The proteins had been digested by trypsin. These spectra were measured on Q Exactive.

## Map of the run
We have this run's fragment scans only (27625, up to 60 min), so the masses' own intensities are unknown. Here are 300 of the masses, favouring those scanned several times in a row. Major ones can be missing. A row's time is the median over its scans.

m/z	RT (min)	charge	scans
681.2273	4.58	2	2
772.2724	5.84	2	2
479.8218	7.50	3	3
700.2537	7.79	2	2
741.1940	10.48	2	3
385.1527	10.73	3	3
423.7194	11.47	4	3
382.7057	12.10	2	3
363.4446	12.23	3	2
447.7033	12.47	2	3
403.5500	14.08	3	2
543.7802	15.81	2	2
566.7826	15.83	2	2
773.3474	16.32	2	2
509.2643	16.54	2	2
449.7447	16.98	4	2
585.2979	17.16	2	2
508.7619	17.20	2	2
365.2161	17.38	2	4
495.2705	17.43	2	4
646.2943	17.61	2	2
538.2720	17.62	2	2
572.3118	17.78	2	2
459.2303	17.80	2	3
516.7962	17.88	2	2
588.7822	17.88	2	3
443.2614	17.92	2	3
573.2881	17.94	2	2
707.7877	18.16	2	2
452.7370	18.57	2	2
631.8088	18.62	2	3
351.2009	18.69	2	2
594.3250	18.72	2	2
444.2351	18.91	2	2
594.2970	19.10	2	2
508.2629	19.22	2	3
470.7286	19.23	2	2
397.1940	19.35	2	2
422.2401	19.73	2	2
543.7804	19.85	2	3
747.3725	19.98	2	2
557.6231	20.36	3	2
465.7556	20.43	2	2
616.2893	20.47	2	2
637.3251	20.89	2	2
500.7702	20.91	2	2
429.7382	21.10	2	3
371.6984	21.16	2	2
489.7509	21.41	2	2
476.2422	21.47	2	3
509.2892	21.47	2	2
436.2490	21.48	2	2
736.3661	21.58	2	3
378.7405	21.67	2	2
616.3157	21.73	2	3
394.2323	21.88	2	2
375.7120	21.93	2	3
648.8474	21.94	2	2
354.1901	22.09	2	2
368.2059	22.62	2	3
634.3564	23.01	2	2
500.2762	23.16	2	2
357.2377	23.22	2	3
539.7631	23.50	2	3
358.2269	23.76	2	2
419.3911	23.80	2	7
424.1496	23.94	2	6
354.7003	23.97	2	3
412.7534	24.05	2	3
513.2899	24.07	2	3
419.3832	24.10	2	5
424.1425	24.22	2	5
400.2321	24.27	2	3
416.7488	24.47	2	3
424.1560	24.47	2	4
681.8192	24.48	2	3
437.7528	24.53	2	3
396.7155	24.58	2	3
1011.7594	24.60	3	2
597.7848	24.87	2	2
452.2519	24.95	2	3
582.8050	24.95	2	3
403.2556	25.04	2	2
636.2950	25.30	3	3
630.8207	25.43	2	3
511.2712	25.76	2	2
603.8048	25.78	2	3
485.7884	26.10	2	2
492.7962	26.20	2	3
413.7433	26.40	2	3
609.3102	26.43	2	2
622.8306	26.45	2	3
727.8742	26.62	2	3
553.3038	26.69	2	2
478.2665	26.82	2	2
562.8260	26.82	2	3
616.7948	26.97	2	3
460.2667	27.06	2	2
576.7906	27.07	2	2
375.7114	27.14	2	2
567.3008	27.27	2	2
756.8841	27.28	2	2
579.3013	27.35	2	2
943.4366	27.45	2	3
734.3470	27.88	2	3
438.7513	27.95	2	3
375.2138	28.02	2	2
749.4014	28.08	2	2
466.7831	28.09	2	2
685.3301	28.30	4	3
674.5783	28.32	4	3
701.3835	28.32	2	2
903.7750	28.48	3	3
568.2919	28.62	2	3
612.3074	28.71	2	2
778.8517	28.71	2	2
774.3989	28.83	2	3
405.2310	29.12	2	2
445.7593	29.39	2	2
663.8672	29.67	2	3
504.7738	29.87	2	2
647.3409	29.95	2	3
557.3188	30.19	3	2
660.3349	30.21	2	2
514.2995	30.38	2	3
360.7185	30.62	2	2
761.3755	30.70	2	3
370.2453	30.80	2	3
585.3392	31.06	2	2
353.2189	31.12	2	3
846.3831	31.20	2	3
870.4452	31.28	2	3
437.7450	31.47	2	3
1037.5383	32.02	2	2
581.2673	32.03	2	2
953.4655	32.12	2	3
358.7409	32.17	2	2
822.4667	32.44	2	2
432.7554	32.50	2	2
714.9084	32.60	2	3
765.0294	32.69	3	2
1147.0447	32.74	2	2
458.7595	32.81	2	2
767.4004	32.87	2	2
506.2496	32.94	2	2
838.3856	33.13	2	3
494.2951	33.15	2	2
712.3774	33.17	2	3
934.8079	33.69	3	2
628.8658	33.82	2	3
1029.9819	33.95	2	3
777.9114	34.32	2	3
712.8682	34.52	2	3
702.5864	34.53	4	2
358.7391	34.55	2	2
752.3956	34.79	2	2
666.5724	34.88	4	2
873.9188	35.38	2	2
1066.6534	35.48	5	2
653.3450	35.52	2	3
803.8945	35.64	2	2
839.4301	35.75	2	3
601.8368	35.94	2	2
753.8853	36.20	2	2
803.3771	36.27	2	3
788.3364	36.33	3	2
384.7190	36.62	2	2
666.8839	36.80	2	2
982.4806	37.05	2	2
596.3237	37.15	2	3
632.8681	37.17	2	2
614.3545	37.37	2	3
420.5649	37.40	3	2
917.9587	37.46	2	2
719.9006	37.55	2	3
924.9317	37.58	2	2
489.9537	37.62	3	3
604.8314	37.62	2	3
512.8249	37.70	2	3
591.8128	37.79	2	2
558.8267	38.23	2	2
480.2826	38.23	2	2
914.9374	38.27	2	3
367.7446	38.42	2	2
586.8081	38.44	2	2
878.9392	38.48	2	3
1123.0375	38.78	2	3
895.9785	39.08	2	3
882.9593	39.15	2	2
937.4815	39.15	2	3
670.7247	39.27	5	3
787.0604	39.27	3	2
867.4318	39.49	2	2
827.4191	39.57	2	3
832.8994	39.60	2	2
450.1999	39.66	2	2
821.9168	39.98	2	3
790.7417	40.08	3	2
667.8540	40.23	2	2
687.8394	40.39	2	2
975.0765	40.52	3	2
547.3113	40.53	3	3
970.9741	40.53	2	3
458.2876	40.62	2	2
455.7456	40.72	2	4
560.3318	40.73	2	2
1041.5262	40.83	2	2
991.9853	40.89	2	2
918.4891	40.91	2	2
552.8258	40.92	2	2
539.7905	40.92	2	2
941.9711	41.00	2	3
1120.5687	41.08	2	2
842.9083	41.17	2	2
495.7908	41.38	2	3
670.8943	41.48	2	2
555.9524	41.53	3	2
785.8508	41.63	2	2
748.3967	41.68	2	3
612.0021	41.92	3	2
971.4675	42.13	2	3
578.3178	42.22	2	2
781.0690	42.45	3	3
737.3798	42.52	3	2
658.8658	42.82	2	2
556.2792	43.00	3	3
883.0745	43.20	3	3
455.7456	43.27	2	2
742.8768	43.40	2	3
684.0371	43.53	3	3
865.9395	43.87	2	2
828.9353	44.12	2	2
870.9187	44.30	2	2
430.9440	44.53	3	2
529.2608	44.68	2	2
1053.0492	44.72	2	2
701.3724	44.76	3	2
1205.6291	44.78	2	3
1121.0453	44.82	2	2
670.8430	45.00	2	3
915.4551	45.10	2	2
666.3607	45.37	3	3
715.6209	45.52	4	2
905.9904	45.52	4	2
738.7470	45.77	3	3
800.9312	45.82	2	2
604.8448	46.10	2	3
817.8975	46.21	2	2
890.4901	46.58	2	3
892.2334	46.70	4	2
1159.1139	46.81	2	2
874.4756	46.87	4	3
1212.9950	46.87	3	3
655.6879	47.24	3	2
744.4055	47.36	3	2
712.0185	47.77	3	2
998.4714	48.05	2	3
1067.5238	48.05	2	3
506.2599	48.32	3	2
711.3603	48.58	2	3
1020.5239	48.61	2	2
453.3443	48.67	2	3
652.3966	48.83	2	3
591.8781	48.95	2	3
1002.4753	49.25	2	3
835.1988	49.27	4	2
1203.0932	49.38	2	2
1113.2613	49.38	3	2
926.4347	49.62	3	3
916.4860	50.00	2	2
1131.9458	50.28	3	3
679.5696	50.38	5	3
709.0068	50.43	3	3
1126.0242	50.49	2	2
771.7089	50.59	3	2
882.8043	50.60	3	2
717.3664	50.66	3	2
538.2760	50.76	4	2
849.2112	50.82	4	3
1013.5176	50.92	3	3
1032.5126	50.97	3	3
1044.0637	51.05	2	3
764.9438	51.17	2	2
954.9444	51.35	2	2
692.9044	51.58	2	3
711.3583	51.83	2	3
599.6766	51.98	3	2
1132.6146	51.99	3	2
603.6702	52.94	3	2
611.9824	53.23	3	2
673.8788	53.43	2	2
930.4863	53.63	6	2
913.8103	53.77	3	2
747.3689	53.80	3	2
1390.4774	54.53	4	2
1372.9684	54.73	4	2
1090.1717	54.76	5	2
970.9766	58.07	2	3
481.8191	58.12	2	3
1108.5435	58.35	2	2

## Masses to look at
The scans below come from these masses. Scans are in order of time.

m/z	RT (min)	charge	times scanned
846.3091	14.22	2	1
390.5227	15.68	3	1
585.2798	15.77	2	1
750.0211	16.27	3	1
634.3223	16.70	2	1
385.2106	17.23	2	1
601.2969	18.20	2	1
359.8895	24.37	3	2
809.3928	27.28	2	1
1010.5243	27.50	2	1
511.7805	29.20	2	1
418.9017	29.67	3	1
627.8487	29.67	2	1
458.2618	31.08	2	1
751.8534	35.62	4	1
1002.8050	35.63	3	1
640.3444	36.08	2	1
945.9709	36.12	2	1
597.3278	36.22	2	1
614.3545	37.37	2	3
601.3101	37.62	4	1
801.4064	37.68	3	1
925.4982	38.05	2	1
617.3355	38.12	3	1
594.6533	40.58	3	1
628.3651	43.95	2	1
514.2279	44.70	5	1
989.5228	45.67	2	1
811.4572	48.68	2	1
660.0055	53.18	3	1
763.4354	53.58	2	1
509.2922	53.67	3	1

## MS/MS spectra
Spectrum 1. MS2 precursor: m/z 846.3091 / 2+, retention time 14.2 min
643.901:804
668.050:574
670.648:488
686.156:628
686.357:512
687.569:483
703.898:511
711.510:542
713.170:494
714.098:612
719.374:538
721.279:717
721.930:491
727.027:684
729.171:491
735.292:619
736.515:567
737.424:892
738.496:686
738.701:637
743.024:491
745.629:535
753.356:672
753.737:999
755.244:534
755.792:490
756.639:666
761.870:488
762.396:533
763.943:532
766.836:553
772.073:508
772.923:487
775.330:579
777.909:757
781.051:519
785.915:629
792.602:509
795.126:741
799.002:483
What each peak is: none
Rank 1: unassigned

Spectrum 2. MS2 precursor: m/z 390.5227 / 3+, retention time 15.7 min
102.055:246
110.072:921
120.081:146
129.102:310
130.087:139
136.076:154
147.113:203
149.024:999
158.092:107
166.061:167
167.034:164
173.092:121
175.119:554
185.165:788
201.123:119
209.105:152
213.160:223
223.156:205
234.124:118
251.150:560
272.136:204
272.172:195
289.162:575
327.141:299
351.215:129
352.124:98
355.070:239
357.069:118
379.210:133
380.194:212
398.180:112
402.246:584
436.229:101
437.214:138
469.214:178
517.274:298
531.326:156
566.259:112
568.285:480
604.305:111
What each peak is:
102.055  E immonium
110.072  H immonium
158.092  y1-NH3
175.119  y1
223.156  a2
251.150  b2
272.136  y2-NH3
289.162  y2
380.194  b3
402.246  y3
437.214  b4
517.274  y4
566.259  b5
604.305  y5
Rank 1: LHEGESDLNR
Confidence: 99%
Next best: none in contention

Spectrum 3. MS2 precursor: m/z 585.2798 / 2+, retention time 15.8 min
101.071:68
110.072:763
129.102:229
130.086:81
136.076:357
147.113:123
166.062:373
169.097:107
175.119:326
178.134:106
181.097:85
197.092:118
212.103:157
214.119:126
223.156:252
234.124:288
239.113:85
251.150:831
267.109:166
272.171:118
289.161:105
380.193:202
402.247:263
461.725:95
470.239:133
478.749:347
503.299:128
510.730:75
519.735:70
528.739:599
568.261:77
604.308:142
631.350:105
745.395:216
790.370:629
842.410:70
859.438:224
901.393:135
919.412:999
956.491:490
Same neutral mass as scan 2, at another charge and at about the same time. Recurring here: that scan's b2, b3, y1, y2, y3 and y5.
What each peak is:
110.072  H immonium
175.119  y1
223.156  a2
239.113  int(HE-CO)
251.150  b2
267.109  int(HE)
289.161  y2
380.193  b3
402.247  y3
519.735  y9-H2O²⁺
528.739  y9²⁺
604.308  y5
790.370  y7
919.412  y8
Rank 1: LHEGESDLNR
Confidence: 99%
Next best: none in contention

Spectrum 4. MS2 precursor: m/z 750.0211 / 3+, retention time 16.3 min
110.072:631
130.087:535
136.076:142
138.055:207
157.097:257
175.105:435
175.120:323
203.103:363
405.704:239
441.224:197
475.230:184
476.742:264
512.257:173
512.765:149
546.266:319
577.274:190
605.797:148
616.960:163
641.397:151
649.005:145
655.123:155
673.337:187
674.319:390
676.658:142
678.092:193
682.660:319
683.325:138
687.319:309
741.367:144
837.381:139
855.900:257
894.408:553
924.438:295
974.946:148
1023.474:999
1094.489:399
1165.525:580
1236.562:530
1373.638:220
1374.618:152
What each peak is:
110.072  H immonium
136.076  Y immonium
175.105  a2
175.120  y1
203.103  b2
475.230  y4
546.266  y5
674.319  y6
682.660  y19³⁺
687.319  y13²⁺
837.381  y7
855.900  y16²⁺
894.408  y8
924.438  y17²⁺
974.946  y18²⁺
1023.474  y19²⁺
1094.489  y10
1165.525  y11
1236.562  y12
1373.638  y13
Rank 1: TTPTHSIHHAAAEGYQANADR
Confidence: 99%
Next best: none in contention

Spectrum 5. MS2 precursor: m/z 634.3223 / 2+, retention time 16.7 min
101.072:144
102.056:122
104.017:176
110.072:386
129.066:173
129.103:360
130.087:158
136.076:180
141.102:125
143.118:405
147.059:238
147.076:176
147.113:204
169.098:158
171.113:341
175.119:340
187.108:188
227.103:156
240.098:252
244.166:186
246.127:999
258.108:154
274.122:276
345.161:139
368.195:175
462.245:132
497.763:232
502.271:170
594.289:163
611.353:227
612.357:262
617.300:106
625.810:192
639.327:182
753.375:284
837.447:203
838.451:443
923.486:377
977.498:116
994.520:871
What each peak is:
101.072  int(AG-CO)
110.072  H immonium
129.066  int(AG)
143.118  int(VA-CO)
147.059  a1
171.113  int(VA)
175.119  y1
246.127  a2
274.122  b2
345.161  b3
462.245  y8²⁺
497.763  y9²⁺
502.271  y4
625.810  prec-NH3²⁺
639.327  y5
753.375  y6
923.486  y8
977.498  y9-NH3
994.520  y9
Rank 1: C(pam)VAGLNHNNVR
Confidence: 99%
Next best: none in contention

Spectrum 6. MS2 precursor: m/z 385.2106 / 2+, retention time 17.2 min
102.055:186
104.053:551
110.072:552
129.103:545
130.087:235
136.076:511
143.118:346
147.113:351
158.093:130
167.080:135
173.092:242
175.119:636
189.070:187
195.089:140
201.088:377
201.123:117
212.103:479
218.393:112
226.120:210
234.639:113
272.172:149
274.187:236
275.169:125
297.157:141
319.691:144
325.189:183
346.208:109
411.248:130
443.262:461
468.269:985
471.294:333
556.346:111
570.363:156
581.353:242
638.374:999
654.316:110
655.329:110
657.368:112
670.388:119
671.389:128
What each peak is:
104.053  M immonium
110.072  H immonium
158.093  y1-NH3
175.119  y1
189.070  b2
195.089  int(GH)
234.639  y4²⁺
274.187  y2
319.691  y6²⁺
411.248  y3
468.269  y4
581.353  y5
638.374  y6
Rank 1: MGIGHVR
Confidence: 99%
Next best: none in contention

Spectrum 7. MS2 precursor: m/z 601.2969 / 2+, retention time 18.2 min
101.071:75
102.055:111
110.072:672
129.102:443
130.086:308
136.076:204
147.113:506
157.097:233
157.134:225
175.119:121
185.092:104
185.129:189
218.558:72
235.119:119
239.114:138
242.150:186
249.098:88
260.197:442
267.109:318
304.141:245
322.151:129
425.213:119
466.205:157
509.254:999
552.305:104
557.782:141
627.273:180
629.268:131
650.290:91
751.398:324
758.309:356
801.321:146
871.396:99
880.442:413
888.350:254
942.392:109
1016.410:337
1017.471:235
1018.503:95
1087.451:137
What each peak is:
101.071  Q immonium
102.055  E immonium
110.072  H immonium
129.102  y1-H2O
130.086  y1-NH3
136.076  Y immonium
147.113  y1
157.097  a2
185.092  b2
235.119  int(PH)
239.114  int(HE-CO)
249.098  int(HE-H2O)
260.197  y2
267.109  int(HE)
304.141  b3-H2O
322.151  b3
466.205  int(HEAQ)
509.254  y8²⁺
552.305  y4
557.782  y9²⁺
650.290  b6
751.398  y6
880.442  y7
942.392  b8
Rank 1: SPHEAQYEIK
Confidence: 50%
Next best: SPHEAQYELK, 50%
The I/L forms fit the peaks equally well.

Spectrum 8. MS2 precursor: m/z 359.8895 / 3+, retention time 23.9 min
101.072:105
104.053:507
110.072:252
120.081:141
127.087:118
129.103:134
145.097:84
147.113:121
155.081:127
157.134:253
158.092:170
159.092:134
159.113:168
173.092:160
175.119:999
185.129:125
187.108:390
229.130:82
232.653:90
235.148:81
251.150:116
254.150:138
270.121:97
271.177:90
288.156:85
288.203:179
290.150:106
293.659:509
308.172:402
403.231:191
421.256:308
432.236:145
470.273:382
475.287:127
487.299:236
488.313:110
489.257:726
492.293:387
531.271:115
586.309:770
What each peak is:
101.072  Q immonium
110.072  H immonium
158.092  y1-NH3
175.119  y1
271.177  y2-NH3
288.203  y2
308.172  b3
421.256  b4
470.273  y4-NH3
487.299  y4
492.293  b5
Rank 1: AVHLAVQAIR
Confidence: 99%
Next best: none in contention

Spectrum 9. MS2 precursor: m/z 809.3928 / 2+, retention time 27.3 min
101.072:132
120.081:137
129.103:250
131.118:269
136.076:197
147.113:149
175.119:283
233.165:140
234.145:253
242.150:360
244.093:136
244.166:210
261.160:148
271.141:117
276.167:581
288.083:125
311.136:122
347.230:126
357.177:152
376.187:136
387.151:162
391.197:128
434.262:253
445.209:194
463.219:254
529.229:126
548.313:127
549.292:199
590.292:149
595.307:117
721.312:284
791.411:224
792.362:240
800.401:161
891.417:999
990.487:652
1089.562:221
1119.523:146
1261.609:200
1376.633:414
What each peak is:
101.072  Q immonium
175.119  y1
242.150  b2
244.093  int(QD)
276.167  y2
288.083  int(DGD)
357.177  b3
387.151  int(DGDV)
391.197  y3
529.229  b5
721.312  y6
891.417  y8
990.487  y9
1089.562  y10
1261.609  y12
1376.633  y13
Rank 1: LQDGDVVGINTDDTR
Confidence: 99%
Next best: none in contention

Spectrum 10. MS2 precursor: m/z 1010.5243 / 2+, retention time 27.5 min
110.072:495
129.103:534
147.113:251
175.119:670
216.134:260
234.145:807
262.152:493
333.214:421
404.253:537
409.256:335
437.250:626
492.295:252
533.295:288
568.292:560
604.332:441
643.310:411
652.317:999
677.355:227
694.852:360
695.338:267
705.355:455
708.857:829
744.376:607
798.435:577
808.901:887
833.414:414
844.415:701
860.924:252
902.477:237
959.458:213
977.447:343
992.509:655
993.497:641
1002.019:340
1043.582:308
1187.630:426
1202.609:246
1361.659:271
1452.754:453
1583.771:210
What each peak is:
110.072  H immonium
129.103  y1-H2O
147.113  y1
216.134  y2-H2O
234.145  y2
333.214  y3
404.253  y4
409.256  a4
437.250  b4
533.295  y5
568.292  b5
604.332  y6
643.310  b12-H2O²⁺
652.317  b12²⁺
677.355  a6
705.355  b6
708.857  b13²⁺
744.376  b14²⁺
808.901  b15²⁺
833.414  b7
844.415  b16²⁺
860.924  y16²⁺
959.458  b9-H2O
1002.019  prec-NH3²⁺
1043.582  y10
1187.630  y12
1452.754  y14
1583.771  y15
Rank 1: VSLHMHQGSPTQIAEAVSK
Confidence: 99%
Next best: none in contention

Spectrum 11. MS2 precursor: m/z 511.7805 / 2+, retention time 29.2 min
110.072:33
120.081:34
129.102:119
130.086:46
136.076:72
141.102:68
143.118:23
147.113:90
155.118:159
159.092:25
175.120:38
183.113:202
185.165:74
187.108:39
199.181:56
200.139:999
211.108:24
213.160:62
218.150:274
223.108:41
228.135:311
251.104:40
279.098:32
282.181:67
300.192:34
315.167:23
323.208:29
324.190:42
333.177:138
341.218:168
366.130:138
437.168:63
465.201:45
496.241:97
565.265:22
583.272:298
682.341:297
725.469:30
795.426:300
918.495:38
What each peak is:
129.102  y1-H2O
130.086  y1-NH3
136.076  Y immonium
147.113  y1
185.165  int(LV-CO)
187.108  int(VS)
200.139  a2
211.108  b2-NH3
213.160  int(LV)
218.150  y2
223.108  int(SY-CO)
228.135  b2
251.104  int(SY)
279.098  int(YD)
282.181  int(LVS-H2O)
300.192  int(LVS)
315.167  y3-H2O
323.208  b3-H2O
324.190  b3-NH3
333.177  y3
341.218  b3
366.130  int(SYD)
437.168  int(SYDA)
465.201  int(VSYD)
496.241  y4
565.265  y5-H2O
583.272  y5
682.341  y6
795.426  y7
Rank 1: NLLVSYDAK
Confidence: 99%
Next best: none in contention

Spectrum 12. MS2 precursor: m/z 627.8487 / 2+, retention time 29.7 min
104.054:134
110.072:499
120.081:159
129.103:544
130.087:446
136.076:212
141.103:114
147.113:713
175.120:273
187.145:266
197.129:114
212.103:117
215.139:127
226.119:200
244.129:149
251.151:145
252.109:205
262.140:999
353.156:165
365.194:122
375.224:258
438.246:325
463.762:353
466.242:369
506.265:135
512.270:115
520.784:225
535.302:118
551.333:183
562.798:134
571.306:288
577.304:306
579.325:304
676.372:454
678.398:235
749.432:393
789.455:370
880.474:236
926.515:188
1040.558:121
What each peak is:
104.054  M immonium
110.072  H immonium
129.103  y1-H2O
130.087  y1-NH3
147.113  y1
187.145  a2
197.129  b2-H2O
215.139  b2
244.129  y2-H2O
251.151  int(HL)
252.109  int(NH)
262.140  y2
353.156  int(TNH)
365.194  int(NHL)
375.224  y3
438.246  a4
463.762  y8²⁺
466.242  b4
506.265  y4
512.270  y9-NH3²⁺
520.784  y9²⁺
551.333  a5
562.798  y10-NH3²⁺
571.306  y10²⁺
577.304  y5
579.325  b5
676.372  y6
678.398  b6
749.432  b7
789.455  y7
880.474  b8
926.515  y8
1040.558  y9
Rank 1: ITNHLVAMIDK
Confidence: 99%
Next best: none in contention

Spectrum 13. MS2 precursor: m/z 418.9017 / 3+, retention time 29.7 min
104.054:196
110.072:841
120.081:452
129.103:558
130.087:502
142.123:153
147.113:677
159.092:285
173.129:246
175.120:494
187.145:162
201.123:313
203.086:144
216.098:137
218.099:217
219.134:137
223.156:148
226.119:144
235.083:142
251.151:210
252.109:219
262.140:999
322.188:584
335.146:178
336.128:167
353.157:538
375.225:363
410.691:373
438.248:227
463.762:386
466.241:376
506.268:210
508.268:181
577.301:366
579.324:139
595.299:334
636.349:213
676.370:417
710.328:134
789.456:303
The same neutral mass as scan 12, in a different charge state and at about the same time. Shared peaks include that scan's y1, y2, y3, y4, y5, y6, y7 and y8²⁺.
What each peak is:
104.054  M immonium
110.072  H immonium
129.103  y1-H2O
130.087  y1-NH3
147.113  y1
187.145  a2
203.086  int(AM)
216.098  int(TN)
223.156  int(HL-CO)
251.151  int(HL)
252.109  int(NH)
262.140  y2
335.146  int(TNH-H2O)
353.157  int(TNH)
375.225  y3
438.248  a4
463.762  y8²⁺
466.241  b4
506.268  y4
577.301  y5
579.324  b5
676.370  y6
789.456  y7
Rank 1: ITNHLVAMIDK
Confidence: 99%
Next best: none in contention

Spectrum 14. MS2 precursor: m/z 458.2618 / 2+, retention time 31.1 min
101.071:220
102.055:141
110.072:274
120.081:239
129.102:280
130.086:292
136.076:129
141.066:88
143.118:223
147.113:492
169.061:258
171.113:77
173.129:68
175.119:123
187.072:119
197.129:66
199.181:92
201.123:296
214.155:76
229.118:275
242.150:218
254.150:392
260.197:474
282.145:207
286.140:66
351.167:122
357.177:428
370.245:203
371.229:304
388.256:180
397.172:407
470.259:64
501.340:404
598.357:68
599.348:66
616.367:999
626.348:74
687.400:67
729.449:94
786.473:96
What each peak is:
101.071  Q immonium
102.055  a1
129.102  y1-H2O
130.086  y1-NH3
143.118  int(GI-CO)
147.113  y1
169.061  b2-H2O
171.113  int(GI)
187.072  b2
201.123  int(ID-CO)
214.155  int(LQ-CO)
229.118  int(ID)
242.150  int(LQ)
260.197  y2
282.145  b3-H2O
286.140  int(GID)
357.177  int(DLQ)
370.245  y3-H2O
371.229  y3-NH3
388.256  y3
397.172  b4-H2O
470.259  int(IDLQ)
501.340  y4
598.357  y5-H2O
616.367  y5
729.449  y6
786.473  y7
Rank 1: EGIDLQIK
Confidence: 99%
Next best: none in contention

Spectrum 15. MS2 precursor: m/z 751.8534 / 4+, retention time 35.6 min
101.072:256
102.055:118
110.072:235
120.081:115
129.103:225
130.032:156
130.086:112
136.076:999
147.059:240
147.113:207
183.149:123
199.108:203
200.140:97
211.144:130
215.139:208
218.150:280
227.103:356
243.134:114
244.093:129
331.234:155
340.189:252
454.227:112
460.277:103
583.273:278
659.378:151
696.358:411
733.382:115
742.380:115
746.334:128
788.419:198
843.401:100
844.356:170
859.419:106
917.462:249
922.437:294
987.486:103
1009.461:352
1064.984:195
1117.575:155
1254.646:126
What each peak is:
101.072  Q immonium
102.055  E immonium
110.072  H immonium
129.103  y1-H2O
130.086  y1-NH3
136.076  Y immonium
147.113  y1
183.149  a2
199.108  int(PE-CO)
200.140  y2-H2O
211.144  b2
215.139  int(EL-CO)
218.150  y2
227.103  int(PE)
243.134  int(EL)
244.093  int(NE)
331.234  y3
340.189  b3
460.277  y4
583.273  int(PELNE)
659.378  y6
696.358  b6
746.334  int(PELNEY)
788.419  y7
843.401  y14²⁺
859.419  b7
917.462  y8
922.437  y16²⁺
987.486  b8
1009.461  y17²⁺
1064.984  y18-NH3²⁺
1117.575  y10
1254.646  y11
Rank 1: IPELNEYQC(pam)GTYHMHSLEEAQEIAK
Confidence: 99%
Next best: none in contention

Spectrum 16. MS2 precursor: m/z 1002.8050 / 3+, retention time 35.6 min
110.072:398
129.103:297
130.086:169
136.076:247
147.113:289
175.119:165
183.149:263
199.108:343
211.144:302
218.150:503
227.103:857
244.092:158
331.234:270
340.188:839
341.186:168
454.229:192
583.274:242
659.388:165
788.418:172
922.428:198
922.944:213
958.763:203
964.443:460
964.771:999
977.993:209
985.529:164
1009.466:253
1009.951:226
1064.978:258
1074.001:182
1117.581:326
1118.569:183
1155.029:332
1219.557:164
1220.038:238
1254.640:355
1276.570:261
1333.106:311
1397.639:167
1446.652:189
What each peak is:
110.072  H immonium
129.103  y1-H2O
130.086  y1-NH3
136.076  Y immonium
147.113  y1
183.149  a2
199.108  int(PE-CO)
211.144  b2
218.150  y2
227.103  int(PE)
244.092  int(NE)
331.234  y3
340.188  b3
454.229  int(PELN)
583.274  int(PELNE)
788.418  y7
922.428  y16²⁺
964.443  y24³⁺
964.771  y24³⁺ isotope
1009.466  y17²⁺
1064.978  y18-NH3²⁺
1117.581  y10
1155.029  y19²⁺
1219.557  y20²⁺
1254.640  y11
1276.570  y21²⁺
1333.106  y22²⁺
1397.639  y23²⁺
Rank 1: IPELNEYQC(pam)GTYHMHSLEEAQEIAK with an M+2 precursor
Confidence: 98%
Next best: none in contention

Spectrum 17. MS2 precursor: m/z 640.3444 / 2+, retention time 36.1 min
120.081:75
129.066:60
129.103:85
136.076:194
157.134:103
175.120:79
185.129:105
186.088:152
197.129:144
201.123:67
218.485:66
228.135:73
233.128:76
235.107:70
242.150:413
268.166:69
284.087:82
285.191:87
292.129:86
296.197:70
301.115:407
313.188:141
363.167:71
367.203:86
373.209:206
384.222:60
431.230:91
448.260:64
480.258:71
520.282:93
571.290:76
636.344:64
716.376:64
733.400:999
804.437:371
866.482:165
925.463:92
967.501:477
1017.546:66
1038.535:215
What each peak is:
120.081  F immonium
129.066  b2
136.076  Y immonium
157.134  int(AL-CO)
175.120  y1
185.129  int(AL)
235.107  int(AY)
242.150  b3
285.191  a4
313.188  b4
367.203  y7²⁺
480.258  y4
636.344  y6
716.376  y7-NH3
733.400  y7
804.437  y8
967.501  y9
1038.535  y10
Rank 1: GALAYAPGVFASR
Confidence: 99%
Next best: none in contention

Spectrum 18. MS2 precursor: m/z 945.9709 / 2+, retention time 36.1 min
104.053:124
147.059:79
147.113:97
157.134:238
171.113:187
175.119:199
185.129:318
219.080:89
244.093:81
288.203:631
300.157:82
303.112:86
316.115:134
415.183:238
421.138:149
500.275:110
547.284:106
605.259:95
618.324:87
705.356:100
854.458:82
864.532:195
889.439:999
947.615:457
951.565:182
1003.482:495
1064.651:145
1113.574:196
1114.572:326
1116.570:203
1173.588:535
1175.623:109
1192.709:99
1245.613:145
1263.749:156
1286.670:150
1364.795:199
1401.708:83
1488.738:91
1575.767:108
What each peak is:
104.053  M immonium
157.134  a2
171.113  int(LG)
175.119  y1
185.129  b2
219.080  int(MS)
288.203  y2
421.138  int(MSSD)
547.284  y5
605.259  b6
618.324  y6
705.356  y7
889.439  y9
1003.482  y10
1116.570  y11
1173.588  y12
1286.670  y13
1401.708  y14
1488.738  y15
1575.767  y16
Rank 1: AIMSSDLGLNPSSAGSDIR
Confidence: 99%
Next best: none in contention

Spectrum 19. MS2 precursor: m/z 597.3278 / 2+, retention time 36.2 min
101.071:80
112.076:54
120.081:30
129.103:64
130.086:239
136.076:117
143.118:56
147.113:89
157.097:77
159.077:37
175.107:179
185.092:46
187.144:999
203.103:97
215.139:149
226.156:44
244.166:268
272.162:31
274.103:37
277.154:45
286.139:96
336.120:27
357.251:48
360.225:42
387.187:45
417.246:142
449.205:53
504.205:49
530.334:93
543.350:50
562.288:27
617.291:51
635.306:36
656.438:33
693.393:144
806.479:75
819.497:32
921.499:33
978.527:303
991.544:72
What each peak is:
129.103  y1-H2O
130.086  y1-NH3
136.076  Y immonium
147.113  y1
175.107  a2
185.092  b2-H2O
203.103  b2
226.156  y2-H2O
244.166  y2
274.103  int(TGD)
336.120  int(GDY)
357.251  y3
449.205  int(GDYL)
543.350  y5
656.438  y6
819.497  y7
991.544  y9
Rank 1: TTGDYLSVIPK
Confidence: 99%
Next best: none in contention
Apparently also in the isolation window: TLGDIYLGNVK/2 at m/z 596.83, with b2 215.139, b3 272.162, y3 360.225, b4 387.187, y4 417.246, y5 530.334, y6 693.393, y7 806.479, y8 921.499, y9 978.527

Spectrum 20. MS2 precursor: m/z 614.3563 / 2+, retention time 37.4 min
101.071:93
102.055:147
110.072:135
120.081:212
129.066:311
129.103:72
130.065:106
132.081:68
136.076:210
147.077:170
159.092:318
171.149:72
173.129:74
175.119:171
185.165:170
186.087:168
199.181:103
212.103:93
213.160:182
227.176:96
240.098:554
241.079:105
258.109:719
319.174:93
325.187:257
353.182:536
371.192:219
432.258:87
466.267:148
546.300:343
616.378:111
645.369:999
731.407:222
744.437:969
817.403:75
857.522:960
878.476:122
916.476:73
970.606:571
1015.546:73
What each peak is:
101.071  Q immonium
102.055  a1
175.119  y1
185.165  int(LV-CO)
199.181  int(IL-CO)
213.160  int(LV)
227.176  int(IL)
240.098  b2-H2O
241.079  b2-NH3
258.109  b2
319.174  y3
353.182  b3-H2O
371.192  b3
432.258  y4
466.267  b4-H2O
546.300  y5
645.369  y6
744.437  y7
857.522  y8
970.606  y9
Rank 1: EQILVVNLSGR
Confidence: 99%
Next best: none in contention

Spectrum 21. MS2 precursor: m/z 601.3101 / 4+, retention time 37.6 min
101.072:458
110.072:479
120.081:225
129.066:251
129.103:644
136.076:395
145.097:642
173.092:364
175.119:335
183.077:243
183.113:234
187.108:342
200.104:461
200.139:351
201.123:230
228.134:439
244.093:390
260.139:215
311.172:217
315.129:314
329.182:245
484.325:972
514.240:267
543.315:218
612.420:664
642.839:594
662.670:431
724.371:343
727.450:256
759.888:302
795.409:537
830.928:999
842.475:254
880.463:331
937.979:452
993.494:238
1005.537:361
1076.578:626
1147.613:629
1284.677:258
What each peak is:
101.072  a2
110.072  H immonium
129.066  b2
136.076  Y immonium
145.097  int(TA-CO)
173.092  int(TA)
175.119  y1
183.113  int(VT-H2O)
200.104  int(AQ)
200.139  a3
201.123  int(VT)
228.134  b3
244.093  int(QD)
311.172  b4-H2O
315.129  int(AQD)
329.182  b4
484.325  y4
612.420  y5
642.839  y11²⁺
724.371  y12²⁺
727.450  y6
759.888  y13²⁺
795.409  y14²⁺
830.928  y15²⁺
842.475  y7
880.463  y16²⁺
937.979  y17²⁺
993.494  y18-NH3²⁺
1005.537  y8
1076.578  y9
1147.613  y10
1284.677  y11
Rank 1: AGVTAQDVAAAYHAAYDDKPLVR
Confidence: 99%
Next best: none in contention

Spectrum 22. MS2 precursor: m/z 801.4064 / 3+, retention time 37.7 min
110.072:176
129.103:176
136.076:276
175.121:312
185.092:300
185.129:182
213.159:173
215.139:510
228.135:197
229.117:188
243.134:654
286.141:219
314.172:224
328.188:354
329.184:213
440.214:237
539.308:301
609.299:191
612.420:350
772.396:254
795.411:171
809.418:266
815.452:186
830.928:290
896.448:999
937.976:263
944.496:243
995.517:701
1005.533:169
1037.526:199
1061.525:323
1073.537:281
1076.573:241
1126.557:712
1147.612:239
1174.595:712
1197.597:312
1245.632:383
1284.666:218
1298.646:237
The same neutral mass as scan 21, at another charge and at about the same time. Recurring here: scan 21's y5, y8, y9, y10, y11, y14²⁺, y15²⁺ and y17²⁺.
What each peak is:
110.072  H immonium
136.076  Y immonium
175.121  y1
228.135  b3
286.141  int(DVA)
329.184  b4
612.420  y5
795.411  y14²⁺
830.928  y15²⁺
937.976  y17²⁺
1005.533  y8
1037.526  y19²⁺
1076.573  y9
1147.612  y10
1284.666  y11
Rank 1: AGVTAQDVAAAYHAAYDDKPLVR
Confidence: 99%
Next best: none in contention

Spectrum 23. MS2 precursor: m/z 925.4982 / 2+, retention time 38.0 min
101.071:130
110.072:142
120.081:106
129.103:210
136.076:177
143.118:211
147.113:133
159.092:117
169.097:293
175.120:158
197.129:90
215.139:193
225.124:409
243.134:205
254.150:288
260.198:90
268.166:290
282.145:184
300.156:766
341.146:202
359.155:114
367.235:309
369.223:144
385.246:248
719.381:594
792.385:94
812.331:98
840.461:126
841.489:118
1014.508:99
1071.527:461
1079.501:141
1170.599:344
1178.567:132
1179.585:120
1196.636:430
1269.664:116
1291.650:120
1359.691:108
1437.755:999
What each peak is:
110.072  H immonium
129.103  y1-H2O
147.113  y1
169.097  int(PA)
215.139  a2
225.124  b2-H2O
243.134  b2
260.198  y2
268.166  int(GIP)
282.145  b3-H2O
300.156  b3
367.235  int(PAVV)
719.381  y14²⁺
840.461  y8
1014.508  y9
1071.527  y10
1170.599  y11
1269.664  y12
1437.755  y14
Rank 1: ELGIPAVVGC(pam)GHATDVLK
Confidence: 99%
Next best: none in contention

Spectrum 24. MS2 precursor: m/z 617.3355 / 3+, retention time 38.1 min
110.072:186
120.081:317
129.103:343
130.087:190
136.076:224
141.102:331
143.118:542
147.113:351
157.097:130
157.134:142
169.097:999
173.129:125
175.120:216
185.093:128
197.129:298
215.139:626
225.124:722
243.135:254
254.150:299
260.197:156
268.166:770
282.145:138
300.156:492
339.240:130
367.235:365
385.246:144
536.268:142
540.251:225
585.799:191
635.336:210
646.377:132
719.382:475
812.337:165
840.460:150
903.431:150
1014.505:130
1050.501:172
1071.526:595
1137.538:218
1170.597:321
The same neutral mass as scan 23, in a different charge state and at about the same time. Recurring here: scan 23's b3, y1, y2, y8, y9, y10, y11 and y14²⁺.
What each peak is:
110.072  H immonium
129.103  y1-H2O
130.087  y1-NH3
141.102  int(PA-CO)
147.113  y1
157.097  int(VG)
169.097  int(PA)
215.139  a2
225.124  b2-H2O
243.135  b2
260.197  y2
268.166  int(GIP)
282.145  b3-H2O
300.156  b3
367.235  int(PAVV)
536.268  y10²⁺
585.799  y11²⁺
635.336  y12²⁺
646.377  y6
719.382  y14²⁺
840.460  y8
1014.505  y9
1071.526  y10
1170.597  y11
Rank 1: ELGIPAVVGC(pam)GHATDVLK
Confidence: 99%
Next best: none in contention

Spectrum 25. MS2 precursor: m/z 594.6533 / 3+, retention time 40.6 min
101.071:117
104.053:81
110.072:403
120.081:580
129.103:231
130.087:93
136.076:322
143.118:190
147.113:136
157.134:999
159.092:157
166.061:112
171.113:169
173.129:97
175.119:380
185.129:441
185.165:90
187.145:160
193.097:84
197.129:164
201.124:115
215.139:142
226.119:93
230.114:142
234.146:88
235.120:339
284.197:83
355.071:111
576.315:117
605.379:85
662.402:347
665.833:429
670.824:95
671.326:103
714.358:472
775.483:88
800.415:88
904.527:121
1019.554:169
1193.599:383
What each peak is:
110.072  H immonium
120.081  F immonium
143.118  int(VA-CO)
157.134  a2
171.113  int(VA)
175.119  y1
185.129  b2
235.120  int(PH)
284.197  b3
605.379  y5
662.402  y6
665.833  y11²⁺
714.358  y12²⁺
775.483  y7
904.527  y8
1019.554  y9
1193.599  y10
Rank 1: AIVAPHC(pam)DELGGFIIR
Confidence: 99%
Next best: none in contention

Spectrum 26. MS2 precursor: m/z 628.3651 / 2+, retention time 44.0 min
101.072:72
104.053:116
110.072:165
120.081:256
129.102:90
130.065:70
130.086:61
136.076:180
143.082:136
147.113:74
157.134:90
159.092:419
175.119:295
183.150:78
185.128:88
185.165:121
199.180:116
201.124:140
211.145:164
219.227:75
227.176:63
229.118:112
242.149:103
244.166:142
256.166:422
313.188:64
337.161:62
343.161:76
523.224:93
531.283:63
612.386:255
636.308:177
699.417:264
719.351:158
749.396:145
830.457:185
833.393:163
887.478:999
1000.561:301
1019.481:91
What each peak is:
104.053  M immonium
143.082  b2
157.134  int(AL-CO)
175.119  y1
183.150  int(PL-CO)
185.128  int(AL)
199.180  int(LL-CO)
211.145  int(PL)
227.176  int(LL)
256.166  b3
612.386  y5
699.417  y6
830.457  y7
887.478  y8
1000.561  y9
Rank 1: AALLGMSPLLNR
Confidence: 99%
Next best: none in contention
Apparently also in the isolation window: AQHADLILWNGMNLER/3 at m/z 627.65, with b3 337.161, b5 523.224, b6 636.308, y6 719.351, b7 749.396, y7 833.393, y8 1019.481

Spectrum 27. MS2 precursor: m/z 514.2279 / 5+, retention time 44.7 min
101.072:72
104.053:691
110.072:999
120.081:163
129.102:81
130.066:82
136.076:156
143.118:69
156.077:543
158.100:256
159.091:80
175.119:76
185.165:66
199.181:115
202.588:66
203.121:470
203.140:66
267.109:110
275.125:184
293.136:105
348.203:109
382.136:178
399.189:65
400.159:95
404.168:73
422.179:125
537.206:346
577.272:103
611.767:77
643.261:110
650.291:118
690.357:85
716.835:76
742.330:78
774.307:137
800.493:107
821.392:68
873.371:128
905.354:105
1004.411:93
What each peak is:
101.072  Q immonium
104.053  M immonium
110.072  H immonium
120.081  F immonium
136.076  Y immonium
156.077  y1
159.091  W immonium
202.588  y3-H2O²⁺
203.121  a2
267.109  int(EH)
275.125  y2-H2O
293.136  y2
348.203  int(PLH)
382.136  int(DEH)
404.168  y3-H2O
422.179  y3
537.206  y4
611.767  y10²⁺
650.291  y5
716.835  y12²⁺
873.371  b7
1004.411  b8
Rank 1: MVDFHGWMMPLHYGSQIDEHH
Confidence: 45%
Next best: MVDFHGWMMPLHYGSQLDEHH, 45%
The I/L forms fit the peaks equally well.

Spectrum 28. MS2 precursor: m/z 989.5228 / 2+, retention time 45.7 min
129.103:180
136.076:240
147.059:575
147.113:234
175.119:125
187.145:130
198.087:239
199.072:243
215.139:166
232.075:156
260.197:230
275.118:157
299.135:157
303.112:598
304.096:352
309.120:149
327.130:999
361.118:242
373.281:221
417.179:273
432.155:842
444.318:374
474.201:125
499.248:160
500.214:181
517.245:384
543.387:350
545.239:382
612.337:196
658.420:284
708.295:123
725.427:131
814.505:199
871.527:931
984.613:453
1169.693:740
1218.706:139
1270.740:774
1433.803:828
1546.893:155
What each peak is:
129.103  y1-H2O
136.076  Y immonium
147.113  y1
232.075  int(GC(pam))
260.197  y2
275.118  a3
303.112  b3
304.096  int(C(pam)E)
361.118  int(GC(pam)E)
373.281  y3
417.179  int(C(pam)EI)
432.155  b4
444.318  y4
474.201  int(GC(pam)EI)
517.245  a5
543.387  y5
545.239  b5
658.420  y6
814.505  y8
871.527  y9
984.613  y10
1169.693  y12
1270.740  y13
1433.803  y14
1546.893  y15
Rank 1: AGC(pam)EIYTGQIGGVDVALLK
Confidence: 99%
Next best: none in contention

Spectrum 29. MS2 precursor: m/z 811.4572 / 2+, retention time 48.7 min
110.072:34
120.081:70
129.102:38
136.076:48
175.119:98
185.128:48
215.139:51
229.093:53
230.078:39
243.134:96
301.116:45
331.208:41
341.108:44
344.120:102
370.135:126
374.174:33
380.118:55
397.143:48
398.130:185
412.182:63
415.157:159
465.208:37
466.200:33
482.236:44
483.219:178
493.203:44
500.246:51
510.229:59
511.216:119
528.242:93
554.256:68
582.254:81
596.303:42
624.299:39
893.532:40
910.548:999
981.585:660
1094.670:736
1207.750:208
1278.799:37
What each peak is:
175.119  y1
185.128  int(AI)
229.093  b3
230.078  int(ND)
301.116  int(NDA)
331.208  y3
344.120  b4
397.143  b5-H2O
398.130  b5-NH3
415.157  b5
500.246  a6
510.229  b6-H2O
511.216  b6-NH3
528.242  b6
624.299  b7-NH3
910.548  y8
981.585  y9
1094.670  y10
1207.750  y11
1278.799  y12
Rank 1: GGNDAILAPLQQLGVR
Confidence: 99%
Next best: none in contention

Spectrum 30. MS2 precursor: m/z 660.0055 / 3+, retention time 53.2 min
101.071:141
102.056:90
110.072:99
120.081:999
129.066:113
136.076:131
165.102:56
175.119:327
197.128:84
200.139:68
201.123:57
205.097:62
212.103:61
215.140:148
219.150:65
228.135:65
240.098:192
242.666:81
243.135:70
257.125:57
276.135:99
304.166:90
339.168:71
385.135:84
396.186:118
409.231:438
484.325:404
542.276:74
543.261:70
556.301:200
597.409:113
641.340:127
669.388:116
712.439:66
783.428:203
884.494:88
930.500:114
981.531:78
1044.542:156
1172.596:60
What each peak is:
101.071  a1
110.072  H immonium
120.081  F immonium
175.119  y1
200.139  int(QV-CO)
205.097  int(GF)
228.135  int(QV)
240.098  b2-NH3
257.125  b2
276.135  int(FQ)
304.166  int(VGF)
339.168  b3-NH3
396.186  b4-NH3
409.231  y3
542.276  b5-H2O
543.261  b5-NH3
556.301  y4
641.340  b6-H2O
669.388  y5
783.428  y6
930.500  y7
1044.542  y8
1172.596  y9
Rank 1: QQVGFVFQNFNLFPHR
Confidence: 90%
Next best: none in contention

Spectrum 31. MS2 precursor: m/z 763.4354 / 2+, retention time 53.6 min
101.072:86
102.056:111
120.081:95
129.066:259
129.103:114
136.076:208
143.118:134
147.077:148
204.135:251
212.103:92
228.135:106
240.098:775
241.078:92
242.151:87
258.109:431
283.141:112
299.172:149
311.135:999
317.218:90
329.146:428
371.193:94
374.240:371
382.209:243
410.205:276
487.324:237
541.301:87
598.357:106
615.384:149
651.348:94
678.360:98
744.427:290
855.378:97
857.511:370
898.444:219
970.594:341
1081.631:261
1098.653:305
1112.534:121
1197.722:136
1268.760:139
What each peak is:
101.072  Q immonium
102.056  a1
129.103  y1-H2O
204.135  y2
228.135  int(VQ)
240.098  b2-H2O
242.151  int(QL)
258.109  b2
299.172  int(QAV)
311.135  b3-H2O
317.218  y3
329.146  b3
371.193  int(LEQ)
374.240  y4
410.205  b4-H2O
487.324  y5
598.357  y6-NH3
615.384  y6
651.348  b6-H2O
744.427  y7
857.511  y8
970.594  y9
1081.631  y10-NH3
1098.653  y10
1197.722  y11
1268.760  y12
Rank 1: EQAVQLLEQLGLGK
Confidence: 99%
Next best: none in contention
Apparently also in the isolation window: VWPHGDYPLIDVGYFELNR/3 at m/z 764.05, with y5 678.360, b7 855.378, y7 898.444, y9 1112.534

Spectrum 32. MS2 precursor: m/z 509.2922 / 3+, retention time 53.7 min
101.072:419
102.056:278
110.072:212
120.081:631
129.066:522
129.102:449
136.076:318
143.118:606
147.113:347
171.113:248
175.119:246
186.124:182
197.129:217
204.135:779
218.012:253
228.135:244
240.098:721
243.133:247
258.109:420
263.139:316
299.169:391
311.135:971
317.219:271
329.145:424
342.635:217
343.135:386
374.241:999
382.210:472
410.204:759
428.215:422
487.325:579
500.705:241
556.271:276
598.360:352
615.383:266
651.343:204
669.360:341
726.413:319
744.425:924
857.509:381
Same neutral mass as scan 31, in a different charge state and at about the same time. Shared peaks include scan 31's b3, y2, y3, y4, y5, y6, y7 and y8.
What each peak is:
101.072  Q immonium
102.056  a1
129.102  y1-H2O
143.118  int(AV-CO)
147.113  y1
171.113  int(AV)
186.124  y2-H2O
204.135  y2
228.135  int(VQ)
240.098  b2-H2O
243.133  int(LE)
258.109  b2
299.169  int(QAV)
311.135  b3-H2O
317.219  y3
329.145  b3
374.241  y4
410.204  b4-H2O
428.215  b4
487.325  y5
556.271  b5
598.360  y6-NH3
615.383  y6
651.343  b6-H2O
669.360  b6
726.413  y7-H2O
744.425  y7
857.509  y8
Rank 1: EQAVQLLEQLGLGK
Confidence: 99%
Next best: none in contention

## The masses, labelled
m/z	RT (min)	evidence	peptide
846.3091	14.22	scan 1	not assigned
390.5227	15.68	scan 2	LHEGESDLNR
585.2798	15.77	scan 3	LHEGESDLNR
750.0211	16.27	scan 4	TTPTHSIHHAAAEGYQANADR
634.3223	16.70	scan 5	C(pam)VAGLNHNNVR
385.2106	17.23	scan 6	MGIGHVR
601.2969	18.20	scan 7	SPHEAQYEIK (I or L uncertain)
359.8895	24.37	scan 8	AVHLAVQAIR
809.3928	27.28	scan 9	LQDGDVVGINTDDTR
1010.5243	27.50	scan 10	VSLHMHQGSPTQIAEAVSK
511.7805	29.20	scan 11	NLLVSYDAK
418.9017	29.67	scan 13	ITNHLVAMIDK
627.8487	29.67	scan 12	ITNHLVAMIDK
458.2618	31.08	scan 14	EGIDLQIK
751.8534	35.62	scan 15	IPELNEYQC(pam)GTYHMHSLEEAQEIAK
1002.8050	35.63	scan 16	IPELNEYQC(pam)GTYHMHSLEEAQEIAK with an M+2 precursor
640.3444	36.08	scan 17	GALAYAPGVFASR
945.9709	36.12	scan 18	AIMSSDLGLNPSSAGSDIR
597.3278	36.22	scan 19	TTGDYLSVIPK
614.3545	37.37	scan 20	EQILVVNLSGR
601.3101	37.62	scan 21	AGVTAQDVAAAYHAAYDDKPLVR
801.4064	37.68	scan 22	AGVTAQDVAAAYHAAYDDKPLVR
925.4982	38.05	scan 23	ELGIPAVVGC(pam)GHATDVLK
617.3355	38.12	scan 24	ELGIPAVVGC(pam)GHATDVLK
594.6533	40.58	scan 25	AIVAPHC(pam)DELGGFIIR
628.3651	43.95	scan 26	AALLGMSPLLNR
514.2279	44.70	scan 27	MVDFHGWMMPLHYGSQIDEHH (I or L uncertain)
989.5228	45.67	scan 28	AGC(pam)EIYTGQIGGVDVALLK
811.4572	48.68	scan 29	GGNDAILAPLQQLGVR
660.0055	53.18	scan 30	QQVGFVFQNFNLFPHR
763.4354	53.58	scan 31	EQAVQLLEQLGLGK
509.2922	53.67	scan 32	EQAVQLLEQLGLGK